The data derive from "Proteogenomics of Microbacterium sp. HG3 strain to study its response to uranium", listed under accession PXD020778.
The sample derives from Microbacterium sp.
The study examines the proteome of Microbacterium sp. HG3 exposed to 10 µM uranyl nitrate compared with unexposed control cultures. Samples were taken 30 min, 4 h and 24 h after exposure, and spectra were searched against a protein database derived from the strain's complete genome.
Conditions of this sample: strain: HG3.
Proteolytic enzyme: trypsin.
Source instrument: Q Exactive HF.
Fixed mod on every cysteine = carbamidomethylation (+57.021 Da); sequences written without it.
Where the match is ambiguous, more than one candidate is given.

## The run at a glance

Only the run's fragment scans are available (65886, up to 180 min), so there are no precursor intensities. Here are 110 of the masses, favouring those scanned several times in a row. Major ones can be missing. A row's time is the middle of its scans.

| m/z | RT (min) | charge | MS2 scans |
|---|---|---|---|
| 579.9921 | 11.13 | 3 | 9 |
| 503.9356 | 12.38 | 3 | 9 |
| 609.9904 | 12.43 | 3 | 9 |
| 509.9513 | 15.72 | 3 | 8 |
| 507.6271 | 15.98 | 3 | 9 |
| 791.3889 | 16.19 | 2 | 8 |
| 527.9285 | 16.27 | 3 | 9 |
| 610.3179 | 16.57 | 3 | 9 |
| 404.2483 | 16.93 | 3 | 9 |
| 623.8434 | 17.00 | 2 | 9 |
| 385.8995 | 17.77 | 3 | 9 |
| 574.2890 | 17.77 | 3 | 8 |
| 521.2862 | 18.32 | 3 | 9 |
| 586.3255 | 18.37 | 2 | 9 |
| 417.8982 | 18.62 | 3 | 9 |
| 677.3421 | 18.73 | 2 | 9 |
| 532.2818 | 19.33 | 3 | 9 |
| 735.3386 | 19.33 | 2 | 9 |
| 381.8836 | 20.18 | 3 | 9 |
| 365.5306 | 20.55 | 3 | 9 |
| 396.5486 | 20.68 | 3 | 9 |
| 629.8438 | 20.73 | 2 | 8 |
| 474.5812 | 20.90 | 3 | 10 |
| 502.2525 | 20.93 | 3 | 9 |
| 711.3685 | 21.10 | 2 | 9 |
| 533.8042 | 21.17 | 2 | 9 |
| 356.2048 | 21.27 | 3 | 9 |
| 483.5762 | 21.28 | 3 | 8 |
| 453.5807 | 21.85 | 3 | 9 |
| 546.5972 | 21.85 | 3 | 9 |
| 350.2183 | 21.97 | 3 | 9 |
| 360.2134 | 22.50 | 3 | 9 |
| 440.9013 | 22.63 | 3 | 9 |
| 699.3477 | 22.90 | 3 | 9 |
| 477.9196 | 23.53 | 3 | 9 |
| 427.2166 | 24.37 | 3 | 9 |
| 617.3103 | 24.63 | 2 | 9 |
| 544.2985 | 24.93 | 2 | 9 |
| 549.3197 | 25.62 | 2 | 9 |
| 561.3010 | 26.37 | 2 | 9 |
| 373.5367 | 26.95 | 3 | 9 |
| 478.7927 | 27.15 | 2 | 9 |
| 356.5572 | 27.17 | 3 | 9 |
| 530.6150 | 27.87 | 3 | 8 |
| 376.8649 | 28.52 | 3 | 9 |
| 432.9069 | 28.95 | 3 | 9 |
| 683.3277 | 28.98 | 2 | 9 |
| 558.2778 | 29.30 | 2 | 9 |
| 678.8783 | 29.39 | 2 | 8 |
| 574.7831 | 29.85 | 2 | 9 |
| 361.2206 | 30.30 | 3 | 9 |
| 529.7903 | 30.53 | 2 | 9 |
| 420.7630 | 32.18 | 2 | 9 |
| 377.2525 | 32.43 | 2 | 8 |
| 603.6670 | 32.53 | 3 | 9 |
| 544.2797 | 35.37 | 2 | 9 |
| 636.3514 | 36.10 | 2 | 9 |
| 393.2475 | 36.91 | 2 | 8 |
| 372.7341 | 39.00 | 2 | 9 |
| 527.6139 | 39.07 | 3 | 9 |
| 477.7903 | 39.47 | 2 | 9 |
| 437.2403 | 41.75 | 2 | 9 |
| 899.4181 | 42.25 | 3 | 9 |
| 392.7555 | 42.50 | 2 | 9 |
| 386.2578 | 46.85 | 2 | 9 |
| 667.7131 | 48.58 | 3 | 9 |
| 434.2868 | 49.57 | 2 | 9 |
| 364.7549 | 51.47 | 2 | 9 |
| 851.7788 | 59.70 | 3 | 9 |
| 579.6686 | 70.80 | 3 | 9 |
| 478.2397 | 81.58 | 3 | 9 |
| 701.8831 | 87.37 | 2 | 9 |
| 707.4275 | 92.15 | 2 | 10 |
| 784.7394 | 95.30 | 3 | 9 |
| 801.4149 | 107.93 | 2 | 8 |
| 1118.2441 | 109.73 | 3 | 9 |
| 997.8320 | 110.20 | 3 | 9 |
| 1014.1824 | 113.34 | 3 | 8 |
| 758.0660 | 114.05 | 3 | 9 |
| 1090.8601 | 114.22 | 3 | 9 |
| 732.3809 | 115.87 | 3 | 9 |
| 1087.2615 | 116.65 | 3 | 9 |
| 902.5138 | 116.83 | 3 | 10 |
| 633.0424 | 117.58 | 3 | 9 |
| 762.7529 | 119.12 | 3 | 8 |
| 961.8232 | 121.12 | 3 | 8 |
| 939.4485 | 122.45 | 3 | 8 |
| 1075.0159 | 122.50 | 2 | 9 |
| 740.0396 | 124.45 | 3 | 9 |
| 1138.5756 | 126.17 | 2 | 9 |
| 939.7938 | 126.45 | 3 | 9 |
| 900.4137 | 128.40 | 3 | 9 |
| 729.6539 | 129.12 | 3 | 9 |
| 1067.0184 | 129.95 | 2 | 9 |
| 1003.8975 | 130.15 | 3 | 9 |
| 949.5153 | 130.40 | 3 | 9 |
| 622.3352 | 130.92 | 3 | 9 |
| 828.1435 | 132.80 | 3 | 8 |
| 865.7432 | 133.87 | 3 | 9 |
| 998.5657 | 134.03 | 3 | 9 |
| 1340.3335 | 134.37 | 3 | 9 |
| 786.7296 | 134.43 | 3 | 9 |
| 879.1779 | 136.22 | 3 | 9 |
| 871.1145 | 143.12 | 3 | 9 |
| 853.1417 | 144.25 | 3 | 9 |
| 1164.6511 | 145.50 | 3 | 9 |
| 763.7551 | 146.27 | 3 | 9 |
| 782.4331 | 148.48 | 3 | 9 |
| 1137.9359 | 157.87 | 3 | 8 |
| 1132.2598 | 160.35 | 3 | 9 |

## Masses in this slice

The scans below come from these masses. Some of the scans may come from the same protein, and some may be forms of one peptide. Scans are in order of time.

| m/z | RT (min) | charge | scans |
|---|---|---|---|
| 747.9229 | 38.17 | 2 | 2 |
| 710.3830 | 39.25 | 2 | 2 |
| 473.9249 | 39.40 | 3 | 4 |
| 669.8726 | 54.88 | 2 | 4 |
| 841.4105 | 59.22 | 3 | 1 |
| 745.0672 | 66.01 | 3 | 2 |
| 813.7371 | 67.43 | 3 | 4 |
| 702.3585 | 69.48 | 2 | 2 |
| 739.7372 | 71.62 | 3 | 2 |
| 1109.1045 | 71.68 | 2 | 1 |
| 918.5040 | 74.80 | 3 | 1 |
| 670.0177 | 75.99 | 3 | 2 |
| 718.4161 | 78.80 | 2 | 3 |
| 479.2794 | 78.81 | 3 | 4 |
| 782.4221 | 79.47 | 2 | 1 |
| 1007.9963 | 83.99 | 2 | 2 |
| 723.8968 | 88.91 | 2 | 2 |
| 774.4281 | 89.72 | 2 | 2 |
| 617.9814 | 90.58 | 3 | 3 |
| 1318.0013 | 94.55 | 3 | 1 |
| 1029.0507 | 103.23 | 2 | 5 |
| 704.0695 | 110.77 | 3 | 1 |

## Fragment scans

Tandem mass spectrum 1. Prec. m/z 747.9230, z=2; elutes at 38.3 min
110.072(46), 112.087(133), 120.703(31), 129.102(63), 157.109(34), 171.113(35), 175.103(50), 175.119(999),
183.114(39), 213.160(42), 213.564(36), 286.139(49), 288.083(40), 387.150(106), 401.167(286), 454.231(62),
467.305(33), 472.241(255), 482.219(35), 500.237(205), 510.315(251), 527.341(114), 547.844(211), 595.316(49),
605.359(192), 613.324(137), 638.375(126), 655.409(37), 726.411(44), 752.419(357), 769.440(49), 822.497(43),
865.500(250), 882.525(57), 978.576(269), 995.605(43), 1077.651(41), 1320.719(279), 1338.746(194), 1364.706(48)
Best match: LGDDVLLNQPVRR
Probability correct: 99%
Close rivals: -
From: Putative putrescine oxidase (MTE01_23850, A0A4Y3QQT2, Microbacterium testaceum)
Matched peaks: 175.119 y1, 527.341 y4, 655.409 y5, 769.440 y6, 882.525 y7, 995.605 y8, 547.844 y9(2+), 605.359 y10(2+), 171.113 b2, 286.139 b3, 401.167 b4, 500.237 b5, 613.324 b6, 726.411 b7, 1320.719 b12, 157.109 y1-18, 510.315 y4-17, 638.375 y5-17, 752.419 y6-17, 865.500 y7-17, 978.576 y8-17, 1077.651 y9-17, 1364.706 y12-17, 482.219 b5-18, 595.316 b6-18, 472.241 a5, 213.160 VL internal, 288.083 GDD internal, 387.150 GDDV internal, 112.087 imm(R-17)

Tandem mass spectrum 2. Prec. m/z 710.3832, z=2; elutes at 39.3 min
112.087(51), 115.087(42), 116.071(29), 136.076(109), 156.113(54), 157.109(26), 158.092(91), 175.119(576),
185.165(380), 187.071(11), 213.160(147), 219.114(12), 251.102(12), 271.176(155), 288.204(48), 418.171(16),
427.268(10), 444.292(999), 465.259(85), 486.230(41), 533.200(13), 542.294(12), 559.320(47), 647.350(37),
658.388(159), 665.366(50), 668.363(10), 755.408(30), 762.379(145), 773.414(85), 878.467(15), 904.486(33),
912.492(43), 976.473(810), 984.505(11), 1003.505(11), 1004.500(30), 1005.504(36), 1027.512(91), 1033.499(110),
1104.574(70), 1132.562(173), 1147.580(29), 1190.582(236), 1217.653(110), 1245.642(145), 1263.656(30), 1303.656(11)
Best match: VIYDRDVDGVLR
Probability correct: 99%
Close rivals: -
Matched peaks: 175.119 y1, 288.204 y2, 444.292 y4, 559.320 y5, 658.388 y6, 773.414 y7, 465.259 y8(2+), 213.160 b2, 647.350 b5, 762.379 b6, 976.473 b8, 1033.499 b9, 1132.562 b10, 1245.642 b11, 157.109 y1-18, 158.092 y1-17, 271.176 y2-17, 427.268 y4-17, 542.294 y5-17, 755.408 y7-18, 912.492 y8-17, 1027.512 y9-17, 1190.582 y10-17, 1303.656 y11-17, 185.165 a2, 1005.504 a9, 1104.574 a10, 1217.653 a11, 486.230 DRDV internal, 112.087 imm(R-17), 136.076 imm(Y)

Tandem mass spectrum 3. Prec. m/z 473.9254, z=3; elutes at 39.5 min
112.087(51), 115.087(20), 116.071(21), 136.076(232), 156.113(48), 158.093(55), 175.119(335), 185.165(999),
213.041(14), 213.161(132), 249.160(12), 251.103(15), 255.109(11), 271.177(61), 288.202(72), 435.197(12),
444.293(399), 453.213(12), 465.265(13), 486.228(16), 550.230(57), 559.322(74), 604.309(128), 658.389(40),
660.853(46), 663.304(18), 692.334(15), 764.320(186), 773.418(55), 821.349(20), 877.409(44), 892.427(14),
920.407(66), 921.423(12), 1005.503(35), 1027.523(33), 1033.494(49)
The same neutral mass as scan 2, in a different charge state and at about the same time. The peaks in common include that scan's b9, y1, y2, y4, y5, y6, y7 and y8(2+).
Best match: VIYDRDVDGVLR
Probability correct: 99%
Close rivals: -
Matched peaks: 175.119 y1, 288.202 y2, 444.293 y4, 559.322 y5, 658.389 y6, 773.418 y7, 465.265 y8(2+), 604.309 y10(2+), 660.853 y11(2+), 213.161 b2, 1033.494 b9, 158.093 y1-17, 271.177 y2-17, 1027.523 y9-17, 185.165 a2, 1005.503 a9, 435.197 YDR internal, 550.230 YDRD internal, 112.087 imm(R-17), 136.076 imm(Y)

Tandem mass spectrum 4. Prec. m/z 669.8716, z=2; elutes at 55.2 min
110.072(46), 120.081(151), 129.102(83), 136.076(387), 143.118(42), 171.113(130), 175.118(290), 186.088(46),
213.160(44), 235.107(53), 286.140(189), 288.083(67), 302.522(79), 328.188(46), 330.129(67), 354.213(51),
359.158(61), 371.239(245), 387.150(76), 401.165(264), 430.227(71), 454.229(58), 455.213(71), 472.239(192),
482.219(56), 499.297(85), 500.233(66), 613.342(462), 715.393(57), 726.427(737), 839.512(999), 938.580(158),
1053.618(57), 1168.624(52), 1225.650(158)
Compared with scan 1, the neutral mass is about 156.10 Da lighter. Recurring here: scan 1's b2, b3, b4, b5 and y1. Shifted by that mass: that scan's y4 to 371.239 (y3 here), y5 to 499.297 (y4 here), y6 to 613.342 (y5 here), y7 to 726.427 (y6 here), y8 to 839.512 (y7 here).
Best match: LGDDVLLNQPVR
Probability correct: 99%
Close rivals: -
From: Putative putrescine oxidase (MTE01_23850, A0A4Y3QQT2, Microbacterium testaceum)
Matched peaks: 175.118 y1, 371.239 y3, 499.297 y4, 613.342 y5, 726.427 y6, 839.512 y7, 938.580 y8, 1053.618 y9, 1168.624 y10, 1225.650 y11, 171.113 b2, 286.140 b3, 401.165 b4, 500.233 b5, 354.213 y3-17, 482.219 b5-18, 143.118 a2, 472.239 a5, 213.160 VL internal, 288.083 GDD internal, 328.188 DVL internal, 330.129 DDV internal, 387.150 GDDV internal

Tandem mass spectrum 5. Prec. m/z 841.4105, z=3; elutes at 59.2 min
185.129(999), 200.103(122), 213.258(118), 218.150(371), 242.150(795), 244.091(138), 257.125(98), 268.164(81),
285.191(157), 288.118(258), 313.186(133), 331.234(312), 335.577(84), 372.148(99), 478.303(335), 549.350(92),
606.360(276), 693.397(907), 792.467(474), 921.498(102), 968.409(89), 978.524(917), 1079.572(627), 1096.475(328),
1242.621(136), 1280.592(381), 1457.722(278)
Best match: ALGAQDVSAHDSGAYTGEVSGAFLAK
Probability correct: 99%
Close rivals: -
From: Triosephosphate isomerase (tpiA, A0AAJ5VDT3, Microbacterium maritypicum)
Matched peaks: 218.150 y2, 331.234 y3, 478.303 y4, 606.360 y6, 693.397 y7, 792.467 y8, 921.498 y9, 978.524 y10, 1079.572 y11, 1242.621 y12, 1457.722 y15, 185.129 b2, 242.150 b3, 313.186 b4, 1280.592 b14, 285.191 a4, 200.103 AQ internal, 244.091 QD internal, 257.125 GAQ internal, 288.118 TGE internal

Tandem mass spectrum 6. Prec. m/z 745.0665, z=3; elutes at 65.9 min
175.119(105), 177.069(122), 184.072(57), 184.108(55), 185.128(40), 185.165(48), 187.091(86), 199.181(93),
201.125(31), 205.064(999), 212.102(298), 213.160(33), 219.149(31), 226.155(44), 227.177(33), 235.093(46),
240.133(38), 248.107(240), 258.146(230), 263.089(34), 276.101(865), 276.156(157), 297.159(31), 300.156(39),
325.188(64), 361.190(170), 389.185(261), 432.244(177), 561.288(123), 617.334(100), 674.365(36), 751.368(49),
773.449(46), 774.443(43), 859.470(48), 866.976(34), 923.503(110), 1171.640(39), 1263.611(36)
Best match: M[Oxidation]GAIISYEPNRVIVIEGVEK
Probability correct: 90%
Close rivals: -
From: UDP-N-acetylglucosamine 1-carboxyvinyltransferase (murA, A0ACD4B1I0, Microbacterium maritypicum)
Matched peaks: 276.156 y2, 432.244 y4, 561.288 y5, 674.365 y6, 773.449 y7, 205.064 b2, 276.101 b3, 389.185 b4, 258.146 y2-18, 212.102 b3-64, 325.188 b4-64, 177.069 a2, 248.107 a3, 361.190 a4, 185.128 AI internal, 185.165 VI-28 internal, 199.181 II-28 internal, 201.125 IS internal, 213.160 VI internal, 227.177 II internal, 300.156 IEG internal

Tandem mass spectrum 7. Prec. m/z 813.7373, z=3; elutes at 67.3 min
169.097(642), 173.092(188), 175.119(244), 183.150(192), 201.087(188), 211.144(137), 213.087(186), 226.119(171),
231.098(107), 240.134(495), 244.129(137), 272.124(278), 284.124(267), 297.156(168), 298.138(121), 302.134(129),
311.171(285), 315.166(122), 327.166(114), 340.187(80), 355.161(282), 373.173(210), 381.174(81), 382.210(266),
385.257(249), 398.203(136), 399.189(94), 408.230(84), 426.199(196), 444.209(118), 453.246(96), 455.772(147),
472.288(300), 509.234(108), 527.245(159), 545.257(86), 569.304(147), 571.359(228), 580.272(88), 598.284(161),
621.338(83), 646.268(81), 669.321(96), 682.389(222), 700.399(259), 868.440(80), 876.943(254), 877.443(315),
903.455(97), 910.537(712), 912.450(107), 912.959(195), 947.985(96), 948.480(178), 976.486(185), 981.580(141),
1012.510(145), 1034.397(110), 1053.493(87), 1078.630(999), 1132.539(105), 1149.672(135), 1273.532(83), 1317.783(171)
Best match: no reliable match

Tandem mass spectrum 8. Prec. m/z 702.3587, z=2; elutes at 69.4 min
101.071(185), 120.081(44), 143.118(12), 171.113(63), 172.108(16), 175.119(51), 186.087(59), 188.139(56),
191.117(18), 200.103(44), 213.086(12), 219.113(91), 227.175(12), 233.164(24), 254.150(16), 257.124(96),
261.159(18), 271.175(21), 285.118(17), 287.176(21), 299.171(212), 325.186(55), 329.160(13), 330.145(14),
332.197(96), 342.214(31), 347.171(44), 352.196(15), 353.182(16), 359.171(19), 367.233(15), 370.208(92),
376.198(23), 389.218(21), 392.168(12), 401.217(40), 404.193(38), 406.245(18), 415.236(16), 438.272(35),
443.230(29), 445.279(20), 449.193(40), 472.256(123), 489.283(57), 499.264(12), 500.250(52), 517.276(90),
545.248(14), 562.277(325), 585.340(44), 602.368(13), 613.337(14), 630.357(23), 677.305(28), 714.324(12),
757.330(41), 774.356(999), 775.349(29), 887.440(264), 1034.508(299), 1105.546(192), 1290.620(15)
Best match: LGQAFIPDLGGCR
Probability correct: 99%
Close rivals: -
From: UDP-N-acetylglucosamine 1-carboxyvinyltransferase (murA, A0ACD4B1I0, Microbacterium maritypicum)
Matched peaks: 175.119 y1, 392.168 y3, 449.193 y4, 562.277 y5, 677.305 y6, 774.356 y7, 887.440 y8, 1034.508 y9, 1105.546 y10, 1290.620 y12, 171.113 b2, 299.171 b3, 370.208 b4, 517.276 b5, 630.357 b6, 545.248 y5-17, 757.330 y7-17, 352.196 b4-18, 353.182 b4-17, 499.264 b5-18, 500.250 b5-17, 613.337 b6-17, 143.118 a2, 271.175 a3, 342.214 a4, 489.283 a5, 602.368 a6, 172.108 QA-28 internal, 186.087 GQ internal, 191.117 AF-28 internal, 200.103 QA internal, 213.086 PD internal, 219.113 AF internal, 233.164 FI-28 internal, 257.124 GQA internal, 261.159 FI internal, 332.197 AFI internal, 347.171 QAF internal, 404.193 GQAF internal, 101.071 imm(Q), 120.081 imm(F)

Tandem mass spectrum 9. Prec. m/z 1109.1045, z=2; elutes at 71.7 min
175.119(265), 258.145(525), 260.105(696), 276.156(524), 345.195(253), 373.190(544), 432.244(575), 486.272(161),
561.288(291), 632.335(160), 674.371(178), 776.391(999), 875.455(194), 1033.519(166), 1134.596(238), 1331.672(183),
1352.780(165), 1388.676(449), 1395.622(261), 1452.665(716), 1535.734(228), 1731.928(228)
Relative to scan 6, the neutral mass is about 15.98 Da lighter. Recurring here: that scan's y2, y4, y5 and y6.
Best match: MGAIISYEPNRVIVIEGVEK
Probability correct: 90%
Close rivals: -
From: UDP-N-acetylglucosamine 1-carboxyvinyltransferase (murA, A0ACD4B1I0, Microbacterium maritypicum)
Matched peaks: 276.156 y2, 432.244 y4, 561.288 y5, 674.371 y6, 1352.780 y12, 1731.928 y15, 260.105 b3, 373.190 b4, 486.272 b5, 1331.672 b12, 258.145 y2-18, 345.195 a4
Another precursor seems to contribute: GGGLSDMFGGGM[Oxidation]TSAVGSSGLAER [z=2] - 175.119 y1, 632.335 y6, 776.391 y8, 875.455 y9, 1033.519 y11, 1452.665 y16

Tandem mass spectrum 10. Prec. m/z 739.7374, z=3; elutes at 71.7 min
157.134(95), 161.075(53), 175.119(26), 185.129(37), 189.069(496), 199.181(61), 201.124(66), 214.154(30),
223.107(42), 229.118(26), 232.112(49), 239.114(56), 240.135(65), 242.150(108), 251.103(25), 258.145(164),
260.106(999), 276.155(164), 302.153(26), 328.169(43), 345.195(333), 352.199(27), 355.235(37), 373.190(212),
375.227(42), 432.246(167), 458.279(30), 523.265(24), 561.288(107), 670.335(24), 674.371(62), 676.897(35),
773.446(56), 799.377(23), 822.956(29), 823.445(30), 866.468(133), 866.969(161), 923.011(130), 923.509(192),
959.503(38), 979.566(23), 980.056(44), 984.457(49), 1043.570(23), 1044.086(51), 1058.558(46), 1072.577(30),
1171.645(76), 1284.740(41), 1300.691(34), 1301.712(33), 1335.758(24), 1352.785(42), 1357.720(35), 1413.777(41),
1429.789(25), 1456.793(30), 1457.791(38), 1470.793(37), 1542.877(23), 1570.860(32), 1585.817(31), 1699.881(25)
Same neutral mass as scan 9, at another charge and at about the same time. The peaks in common include scan 9's b3, b4, y2, y4, y5, y6 and y12.
Best match: MGAIISYEPNRVIVIEGVEK
Probability correct: 99%
Close rivals: -
From: UDP-N-acetylglucosamine 1-carboxyvinyltransferase (murA, A0ACD4B1I0, Microbacterium maritypicum)
Matched peaks: 276.155 y2, 375.227 y3, 432.246 y4, 561.288 y5, 674.371 y6, 773.446 y7, 1352.785 y12, 676.897 y12(2+), 822.956 y14(2+), 866.468 y15(2+), 923.011 y16(2+), 189.069 b2, 260.106 b3, 373.190 b4, 258.145 y2-18, 1335.758 y12-17, 161.075 a2, 232.112 a3, 345.195 a4, 157.134 AI-28 internal, 185.129 AI internal, 201.124 IS internal, 223.107 SY-28 internal, 229.118 VE internal, 242.150 GAI internal, 251.103 SY internal, 355.235 GAII internal, 866.969 y15(2+) M+1, 923.509 y16(2+) M+1

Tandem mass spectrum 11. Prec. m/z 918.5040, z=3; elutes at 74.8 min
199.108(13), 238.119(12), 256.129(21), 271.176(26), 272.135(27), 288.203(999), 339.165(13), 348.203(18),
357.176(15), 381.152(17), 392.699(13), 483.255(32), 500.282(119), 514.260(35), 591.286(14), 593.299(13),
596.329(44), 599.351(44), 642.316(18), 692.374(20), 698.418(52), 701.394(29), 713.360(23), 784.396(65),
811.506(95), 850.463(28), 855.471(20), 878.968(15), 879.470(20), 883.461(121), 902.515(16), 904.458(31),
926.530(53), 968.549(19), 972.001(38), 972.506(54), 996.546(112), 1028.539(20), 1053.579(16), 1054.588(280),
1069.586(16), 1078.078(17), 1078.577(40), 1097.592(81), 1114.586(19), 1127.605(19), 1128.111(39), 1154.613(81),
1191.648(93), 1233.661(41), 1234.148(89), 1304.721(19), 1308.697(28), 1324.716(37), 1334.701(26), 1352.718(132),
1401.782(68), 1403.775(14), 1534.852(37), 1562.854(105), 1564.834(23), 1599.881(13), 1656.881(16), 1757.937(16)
Best match: RDLEQAAVITGPTPLHGADIVVPDLR
Probability correct: 99%
Close rivals: -
From: UDP-N-acetylglucosamine 1-carboxyvinyltransferase (murA, A0ACD4B1I0, Microbacterium maritypicum)
Matched peaks: 288.203 y2, 500.282 y4, 599.351 y5, 698.418 y6, 811.506 y7, 926.530 y8, 1054.588 y10, 1191.648 y11, 596.329 y11(2+), 1304.721 y12, 1401.782 y13, 701.394 y13(2+), 1599.881 y15, 1757.937 y17, 879.470 y17(2+), 272.135 b2, 514.260 b4, 642.316 b5, 713.360 b6, 784.396 b7, 392.699 b7(2+), 883.461 b8, 996.546 b9, 1097.592 b10, 1154.613 b11, 1352.718 b13, 1562.854 b15, 850.463 b16(2+), 878.968 b17(2+), 972.001 b19(2+), 1028.539 b20(2+), 1078.078 b21(2+), 1127.605 b22(2+), 1233.661 b24(2+), 271.176 y2-17, 483.255 y4-17, 1334.701 b13-18, 855.471 a8, 968.549 a9, 1324.716 a13, 1534.852 a15, 199.108 PT internal, 238.119 TGP-18 internal, 256.129 TGP internal, 348.203 PLH internal, 357.176 TGPT internal, 381.152 HGAD internal, 591.286 PLHGAD internal, 972.506 b19(2+) M+1, 1078.577 b21(2+) M+1, 1128.111 b22(2+) M+1

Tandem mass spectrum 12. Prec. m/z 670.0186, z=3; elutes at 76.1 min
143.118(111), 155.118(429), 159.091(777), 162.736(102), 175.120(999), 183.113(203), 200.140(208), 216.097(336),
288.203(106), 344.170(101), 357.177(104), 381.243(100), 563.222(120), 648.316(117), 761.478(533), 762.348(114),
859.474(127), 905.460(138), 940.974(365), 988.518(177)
Best match: KAGGWFDIQEDGILFRR
Probability correct: 90%
Close rivals: -
From: UDP-N-acetylglucosamine 1-carboxyvinyltransferase (murA, A0ACD4B1I0, Microbacterium maritypicum)
Matched peaks: 175.120 y1, 761.478 y6, 381.243 y6(2+), 200.140 b2, 762.348 b7, 859.474 y7-17, 988.518 y8-17, 183.113 b2-17, 357.177 DIQ internal, 159.091 imm(W)

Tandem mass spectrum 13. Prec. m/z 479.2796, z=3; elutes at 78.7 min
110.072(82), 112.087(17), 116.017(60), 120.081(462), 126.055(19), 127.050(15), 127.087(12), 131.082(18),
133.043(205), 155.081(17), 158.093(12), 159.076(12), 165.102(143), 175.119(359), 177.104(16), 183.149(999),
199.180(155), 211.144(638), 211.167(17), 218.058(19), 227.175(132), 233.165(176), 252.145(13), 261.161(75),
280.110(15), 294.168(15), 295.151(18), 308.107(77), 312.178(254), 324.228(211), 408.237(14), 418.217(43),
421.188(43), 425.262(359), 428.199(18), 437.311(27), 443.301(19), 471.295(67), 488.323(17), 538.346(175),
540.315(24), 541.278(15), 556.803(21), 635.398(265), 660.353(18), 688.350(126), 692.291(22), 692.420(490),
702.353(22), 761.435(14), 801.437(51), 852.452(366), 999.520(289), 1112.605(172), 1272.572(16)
Best match: IPILFCGPLLHR
Probability correct: 99%
Close rivals: -
From: UDP-N-acetylglucosamine 1-carboxyvinyltransferase (murA, A0ACD4B1I0, Microbacterium maritypicum)
Matched peaks: 175.119 y1, 312.178 y2, 425.262 y3, 538.346 y4, 635.398 y5, 692.420 y6, 852.452 y7, 999.520 y8, 1112.605 y9, 556.803 y9(2+), 211.144 b2, 324.228 b3, 437.311 b4, 801.437 b7, 158.093 y1-17, 294.168 y2-18, 295.151 y2-17, 408.237 y3-17, 261.161 y4-17(2+), 418.217 y7-17(2+), 183.149 a2, 127.087 GP-28 internal, 155.081 GP internal, 199.180 IL-28 internal, 218.058 CG internal, 227.175 IL internal, 280.110 FC-28 internal, 308.107 FC internal, 421.188 LFC internal, 428.199 CGPL internal, 471.295 PILF internal, 688.350 PILFCG internal, 110.072 imm(H), 112.087 imm(R-17), 120.081 imm(F), 133.043 imm(C(cam))

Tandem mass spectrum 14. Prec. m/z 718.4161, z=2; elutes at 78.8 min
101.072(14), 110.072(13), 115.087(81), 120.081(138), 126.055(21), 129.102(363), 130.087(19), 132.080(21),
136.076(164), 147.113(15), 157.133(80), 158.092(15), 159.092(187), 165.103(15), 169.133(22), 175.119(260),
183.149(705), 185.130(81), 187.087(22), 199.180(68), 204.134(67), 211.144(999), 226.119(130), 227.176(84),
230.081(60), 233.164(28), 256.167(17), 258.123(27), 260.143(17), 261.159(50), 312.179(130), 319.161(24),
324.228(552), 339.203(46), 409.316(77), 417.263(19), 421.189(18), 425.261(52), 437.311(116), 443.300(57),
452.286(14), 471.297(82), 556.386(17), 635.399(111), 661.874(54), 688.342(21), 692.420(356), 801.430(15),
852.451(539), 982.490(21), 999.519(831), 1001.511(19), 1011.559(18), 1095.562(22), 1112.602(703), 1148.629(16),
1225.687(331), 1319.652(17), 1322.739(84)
Same neutral mass as scan 13, at another charge and at about the same time. Recurring here: scan 13's y1, y2, y3, y5, y6, y7, y8 and y9.
Best match: IPILFCGPLLHR
Probability correct: 99%
Close rivals: -
From: UDP-N-acetylglucosamine 1-carboxyvinyltransferase (murA, A0ACD4B1I0, Microbacterium maritypicum)
Matched peaks: 175.119 y1, 312.179 y2, 425.261 y3, 635.399 y5, 692.420 y6, 852.451 y7, 999.519 y8, 1112.602 y9, 1225.687 y10, 1322.739 y11, 661.874 y11(2+), 211.144 b2, 324.228 b3, 437.311 b4, 801.430 b7, 158.092 y1-17, 982.490 y8-17, 183.149 a2, 409.316 a4, 199.180 IL-28 internal, 227.176 IL internal, 233.164 LF-28 internal, 261.159 LF internal, 421.189 LFC internal, 471.297 PILF internal, 110.072 imm(H), 120.081 imm(F)

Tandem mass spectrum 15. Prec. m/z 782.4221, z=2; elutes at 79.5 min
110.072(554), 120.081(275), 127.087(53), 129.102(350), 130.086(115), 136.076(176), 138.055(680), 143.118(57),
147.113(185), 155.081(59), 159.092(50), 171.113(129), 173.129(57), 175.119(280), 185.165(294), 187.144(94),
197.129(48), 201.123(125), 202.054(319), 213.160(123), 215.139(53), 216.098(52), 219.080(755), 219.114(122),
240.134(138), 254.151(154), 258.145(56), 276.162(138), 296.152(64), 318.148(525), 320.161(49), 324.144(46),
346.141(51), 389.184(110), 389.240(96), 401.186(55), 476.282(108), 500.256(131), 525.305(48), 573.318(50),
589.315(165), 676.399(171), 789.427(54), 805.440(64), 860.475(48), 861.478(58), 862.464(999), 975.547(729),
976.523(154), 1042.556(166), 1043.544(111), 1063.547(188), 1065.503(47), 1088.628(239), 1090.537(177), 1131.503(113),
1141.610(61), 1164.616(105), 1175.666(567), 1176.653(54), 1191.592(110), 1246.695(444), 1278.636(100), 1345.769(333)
Best match: AM[Oxidation]VASLLGETVSTLR
Probability correct: 99%
Close rivals: -
From: UDP-N-acetylglucosamine 1-carboxyvinyltransferase (murA, A0ACD4B1I0, Microbacterium maritypicum)
Matched peaks: 175.119 y1, 476.282 y4, 676.399 y6, 805.440 y7, 862.464 y8, 975.547 y9, 1088.628 y10, 1175.666 y11, 1246.695 y12, 1345.769 y13, 219.080 b2, 318.148 b3, 389.184 b4, 155.081 b2-64, 254.151 b3-64, 525.305 b6-64, 143.118 VA-28 internal, 171.113 VA internal, 173.129 SL-28 internal, 187.144 TL-28 internal, 197.129 TL-18 internal, 201.123 SL internal, 215.139 TL internal, 240.134 VAS-18 internal, 258.145 VAS internal
Another precursor seems to contribute: VLDTLRETNVLDDATVAELEK [z=3] - 147.113 y1, 213.160 b2, 389.240 y3, 589.315 y5, 860.475 y8, 1042.556 b9

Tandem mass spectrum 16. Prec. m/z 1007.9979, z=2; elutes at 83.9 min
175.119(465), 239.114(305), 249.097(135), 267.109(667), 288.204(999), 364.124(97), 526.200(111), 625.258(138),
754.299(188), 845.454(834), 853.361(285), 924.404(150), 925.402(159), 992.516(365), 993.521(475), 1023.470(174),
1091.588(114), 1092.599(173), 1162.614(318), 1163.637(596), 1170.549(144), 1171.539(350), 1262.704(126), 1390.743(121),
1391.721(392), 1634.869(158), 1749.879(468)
Best match: HEDGSVEVAVFPPFTDIR
Probability correct: 99%
Close rivals: -
From: Triosephosphate isomerase (tpiA, A0AAJ5VDT3, Microbacterium maritypicum)
Matched peaks: 175.119 y1, 288.204 y2, 845.454 y7, 992.516 y8, 1091.588 y9, 1162.614 y10, 1390.743 y12, 267.109 b2, 526.200 b5, 625.258 b6, 754.299 b7, 853.361 b8, 924.404 b9, 1023.470 b10, 1170.549 b11, 249.097 b2-18, 364.124 b3-18, 239.114 a2, 925.402 b9 M+1

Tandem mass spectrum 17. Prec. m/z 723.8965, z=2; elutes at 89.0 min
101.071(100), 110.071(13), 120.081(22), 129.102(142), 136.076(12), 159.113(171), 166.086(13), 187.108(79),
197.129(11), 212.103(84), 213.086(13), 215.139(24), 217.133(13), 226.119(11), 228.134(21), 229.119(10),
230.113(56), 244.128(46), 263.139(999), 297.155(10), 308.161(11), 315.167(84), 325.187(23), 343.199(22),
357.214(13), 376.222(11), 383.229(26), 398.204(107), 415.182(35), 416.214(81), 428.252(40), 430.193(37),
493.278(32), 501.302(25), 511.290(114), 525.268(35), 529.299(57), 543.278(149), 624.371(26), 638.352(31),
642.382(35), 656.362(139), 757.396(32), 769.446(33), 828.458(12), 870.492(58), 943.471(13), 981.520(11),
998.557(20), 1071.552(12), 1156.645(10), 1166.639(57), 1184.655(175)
Best match: SVQTLIDADKIPF
Probability correct: 99%
Close rivals: -
From: Triosephosphate isomerase (tpiA, A0AAJ5VDT3, Microbacterium maritypicum)
Matched peaks: 166.086 y1, 263.139 y2, 376.222 y3, 187.108 b2, 315.167 b3, 416.214 b4, 529.299 b5, 642.382 b6, 757.396 b7, 828.458 b8, 943.471 b9, 1071.552 b10, 1184.655 b11, 297.155 b3-18, 398.204 b4-18, 511.290 b5-18, 624.371 b6-18, 1166.639 b11-18, 159.113 a2, 501.302 a5, 197.129 TL-18 internal, 212.103 QT-18 internal, 215.139 TL internal, 228.134 VQ internal, 229.119 ID internal, 230.113 QT internal, 244.128 DK internal, 325.187 QTL-18 internal, 343.199 QTL internal, 357.214 DKI internal, 415.182 IDAD internal, 428.252 ADKI internal, 430.193 DADK internal, 101.071 imm(Q), 120.081 imm(F)

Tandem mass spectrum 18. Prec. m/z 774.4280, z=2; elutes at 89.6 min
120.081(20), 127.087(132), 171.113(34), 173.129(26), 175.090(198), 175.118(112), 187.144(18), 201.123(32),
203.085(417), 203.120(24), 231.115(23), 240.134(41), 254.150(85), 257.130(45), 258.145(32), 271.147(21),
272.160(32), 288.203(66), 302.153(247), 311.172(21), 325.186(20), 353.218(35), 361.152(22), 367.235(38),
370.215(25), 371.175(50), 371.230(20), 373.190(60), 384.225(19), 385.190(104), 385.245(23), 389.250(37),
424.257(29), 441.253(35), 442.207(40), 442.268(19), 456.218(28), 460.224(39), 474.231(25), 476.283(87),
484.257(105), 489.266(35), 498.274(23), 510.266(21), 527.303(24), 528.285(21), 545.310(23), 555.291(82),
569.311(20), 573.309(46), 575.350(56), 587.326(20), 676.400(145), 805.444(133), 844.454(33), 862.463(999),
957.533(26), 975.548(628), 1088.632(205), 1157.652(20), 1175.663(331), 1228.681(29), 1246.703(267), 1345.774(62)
Relative to scan 15, this peptide measures about 15.99 Da lighter. Recurring here: scan 15's y6, y7, y8, y9, y10, y11, y12 and y13. Moved by the same mass: scan 15's b2 to 203.085, b3 to 302.153, b4 to 373.190.
Best match: AMVASLLGETVSTLR
Probability correct: 99%
Close rivals: -
From: UDP-N-acetylglucosamine 1-carboxyvinyltransferase (murA, A0ACD4B1I0, Microbacterium maritypicum)
Matched peaks: 175.118 y1, 288.203 y2, 389.250 y3, 476.283 y4, 575.350 y5, 676.400 y6, 805.444 y7, 862.463 y8, 975.548 y9, 1088.632 y10, 1175.663 y11, 1246.703 y12, 1345.774 y13, 203.085 b2, 302.153 b3, 373.190 b4, 460.224 b5, 573.309 b6, 844.454 y8-18, 957.533 y9-18, 1157.652 y11-18, 1228.681 y12-18, 555.291 b6-18, 175.090 a2, 545.310 a6, 171.113 VA internal, 173.129 SL-28 internal, 201.123 SL internal, 203.120 MV-28 internal, 231.115 MV internal, 240.134 VAS-18 internal, 254.150 ASL-18 internal, 258.145 VAS internal, 272.160 ASL internal, 371.230 VASL internal, 385.245 ASLL internal

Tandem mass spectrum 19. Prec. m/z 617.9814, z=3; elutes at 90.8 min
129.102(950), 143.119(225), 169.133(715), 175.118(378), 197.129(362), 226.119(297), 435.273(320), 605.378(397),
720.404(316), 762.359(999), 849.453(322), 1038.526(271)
Relative to scan 12, this peptide measures about 156.11 Da lighter. Shared peaks include scan 12's b7 and y1. Shifted by that mass: scan 12's y6 to 605.378 (y5 here).
Best match: KAGGWFDIQEDGILFR
Probability correct: 90%
Close rivals: -
From: UDP-N-acetylglucosamine 1-carboxyvinyltransferase (murA, A0ACD4B1I0, Microbacterium maritypicum)
Matched peaks: 175.118 y1, 435.273 y3, 605.378 y5, 720.404 y6, 849.453 y7, 762.359 b7

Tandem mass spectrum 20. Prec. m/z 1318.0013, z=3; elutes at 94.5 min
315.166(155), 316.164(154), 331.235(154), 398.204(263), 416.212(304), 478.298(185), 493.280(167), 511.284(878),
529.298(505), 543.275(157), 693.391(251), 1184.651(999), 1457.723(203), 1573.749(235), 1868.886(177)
Best match: SVQTLIDADKIPFALGAQDVSAHDSGAYTGEVSGAFLAK with an M+2 precursor
Probability correct: 60%
Close rivals: -
From: Triosephosphate isomerase (tpiA, A0AAJ5VDT3, Microbacterium maritypicum), if the peptide is right
Matched peaks: 331.235 y3, 478.298 y4, 693.391 y7, 1457.723 y15, 315.166 b3, 416.212 b4, 529.298 b5, 1184.651 b11, 398.204 b4-18, 511.284 b5-18, 316.164 PFA internal

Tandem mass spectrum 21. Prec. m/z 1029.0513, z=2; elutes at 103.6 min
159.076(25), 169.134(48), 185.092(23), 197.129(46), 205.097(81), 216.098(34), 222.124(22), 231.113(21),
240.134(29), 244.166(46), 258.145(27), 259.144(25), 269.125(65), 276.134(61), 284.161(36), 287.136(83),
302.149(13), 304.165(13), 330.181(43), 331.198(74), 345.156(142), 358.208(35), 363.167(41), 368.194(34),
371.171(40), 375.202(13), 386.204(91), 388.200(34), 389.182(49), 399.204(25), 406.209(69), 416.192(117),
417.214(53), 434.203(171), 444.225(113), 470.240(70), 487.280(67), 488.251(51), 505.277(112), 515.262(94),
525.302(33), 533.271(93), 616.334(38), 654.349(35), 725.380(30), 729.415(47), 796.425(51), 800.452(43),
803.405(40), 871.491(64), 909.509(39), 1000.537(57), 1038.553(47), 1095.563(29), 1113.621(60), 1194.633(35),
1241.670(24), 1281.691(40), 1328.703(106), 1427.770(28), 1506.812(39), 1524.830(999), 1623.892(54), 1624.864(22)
Best match: FGASAVPVSQLEAALEGVSPK
Probability correct: 99%
Close rivals: -
From: Triosephosphate isomerase (tpiA, A0AAJ5VDT3, Microbacterium maritypicum)
Matched peaks: 244.166 y2, 331.198 y3, 487.280 y5, 616.334 y6, 729.415 y7, 800.452 y8, 871.491 y9, 1000.537 y10, 1113.621 y11, 1241.670 y12, 1427.770 y14, 1524.830 y15, 1623.892 y16, 205.097 b2, 276.134 b3, 363.167 b4, 434.203 b5, 533.271 b6, 1328.703 b14, 1506.812 y15-18, 345.156 b4-18, 416.192 b5-18, 515.262 b6-18, 406.209 a5, 505.277 a6, 159.076 AS internal, 169.134 VP-28 internal, 185.092 SP internal, 197.129 VP internal, 216.098 SQ internal, 240.134 SAV-18 internal, 258.145 SAV internal, 284.161 PVS internal, 287.136 GASA internal, 525.302 PVSQL internal, 654.349 PVSQLE internal

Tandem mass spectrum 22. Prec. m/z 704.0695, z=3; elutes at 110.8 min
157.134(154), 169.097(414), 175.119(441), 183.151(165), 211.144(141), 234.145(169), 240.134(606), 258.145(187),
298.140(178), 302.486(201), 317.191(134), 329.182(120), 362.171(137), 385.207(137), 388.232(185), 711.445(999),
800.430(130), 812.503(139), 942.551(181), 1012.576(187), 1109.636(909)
Best match: ASVVFDVVALPAETPLIAAAR
Probability correct: 90%
Close rivals: -
From: Shikimate 5-dehydrogenase (PWF71_00265, A0AAJ5VBH3, Microbacterium maritypicum)
Matched peaks: 175.119 y1, 317.191 y3, 388.232 y4, 711.445 y7, 812.503 y8, 1012.576 y10, 1109.636 y11, 258.145 b3, 240.134 b3-18, 169.097 PA internal, 183.151 LP-28 internal, 211.144 LP internal, 298.140 PAE internal, 362.171 VFD internal, 385.207 DVVA internal

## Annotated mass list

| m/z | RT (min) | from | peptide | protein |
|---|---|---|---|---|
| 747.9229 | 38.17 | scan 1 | LGDDVLLNQPVRR | Putative putrescine oxidase (A0A4Y3QQT2) |
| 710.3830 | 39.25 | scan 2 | VIYDRDVDGVLR | - |
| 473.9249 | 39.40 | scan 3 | VIYDRDVDGVLR | - |
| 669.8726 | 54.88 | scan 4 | LGDDVLLNQPVR | Putative putrescine oxidase (A0A4Y3QQT2) |
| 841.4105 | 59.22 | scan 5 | ALGAQDVSAHDSGAYTGEVSGAFLAK | tpiA |
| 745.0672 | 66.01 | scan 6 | M[Oxidation]GAIISYEPNRVIVIEGVEK | murA |
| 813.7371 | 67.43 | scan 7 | unknown | - |
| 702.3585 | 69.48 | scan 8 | LGQAFIPDLGGCR | murA |
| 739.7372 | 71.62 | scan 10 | MGAIISYEPNRVIVIEGVEK | murA |
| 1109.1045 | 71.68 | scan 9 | MGAIISYEPNRVIVIEGVEK | murA |
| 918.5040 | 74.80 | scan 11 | RDLEQAAVITGPTPLHGADIVVPDLR | murA |
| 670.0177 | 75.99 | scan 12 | KAGGWFDIQEDGILFRR | murA |
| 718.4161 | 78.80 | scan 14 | IPILFCGPLLHR | murA |
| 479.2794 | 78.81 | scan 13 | IPILFCGPLLHR | murA |
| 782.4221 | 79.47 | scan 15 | AM[Oxidation]VASLLGETVSTLR | murA |
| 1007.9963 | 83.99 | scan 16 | HEDGSVEVAVFPPFTDIR | tpiA |
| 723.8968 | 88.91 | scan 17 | SVQTLIDADKIPF | tpiA |
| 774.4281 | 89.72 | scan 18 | AMVASLLGETVSTLR | murA |
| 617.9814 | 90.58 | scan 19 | KAGGWFDIQEDGILFR | murA |
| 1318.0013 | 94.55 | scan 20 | SVQTLIDADKIPFALGAQDVSAHDSGAYTGEVSGAFLAK with an M+2 precursor (uncertain) | tpiA, if the peptide is right |
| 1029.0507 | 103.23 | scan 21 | FGASAVPVSQLEAALEGVSPK | tpiA |
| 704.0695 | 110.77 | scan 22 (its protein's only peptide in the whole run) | ASVVFDVVALPAETPLIAAAR | Shikimate 5-dehydrogenase (A0AAJ5VBH3) (rests on one peptide) |

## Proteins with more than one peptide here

- Scans 1 and 4: 2 peptides of Putative putrescine oxidase (MTE01_23850, A0A4Y3QQT2, Microbacterium testaceum). These scans cover residues 225-237 of its 486 residues.
- Scans 5, 16, 17 and 21: 4 peptides of Triosephosphate isomerase (tpiA, A0AAJ5VDT3, Microbacterium maritypicum). These scans cover residues 39-95 and 147-167 of its 263 residues. Scan 20 may belong here too.
- Scans 6, 8, 9, 10, 11, 12, 13, 14, 15, 18 and 19: 7 peptides of UDP-N-acetylglucosamine 1-carboxyvinyltransferase (murA, A0ACD4B1I0, Microbacterium maritypicum). These scans cover residues 45-59, 114-138, 224-243, 291-307 and 384-409 of its 455 residues.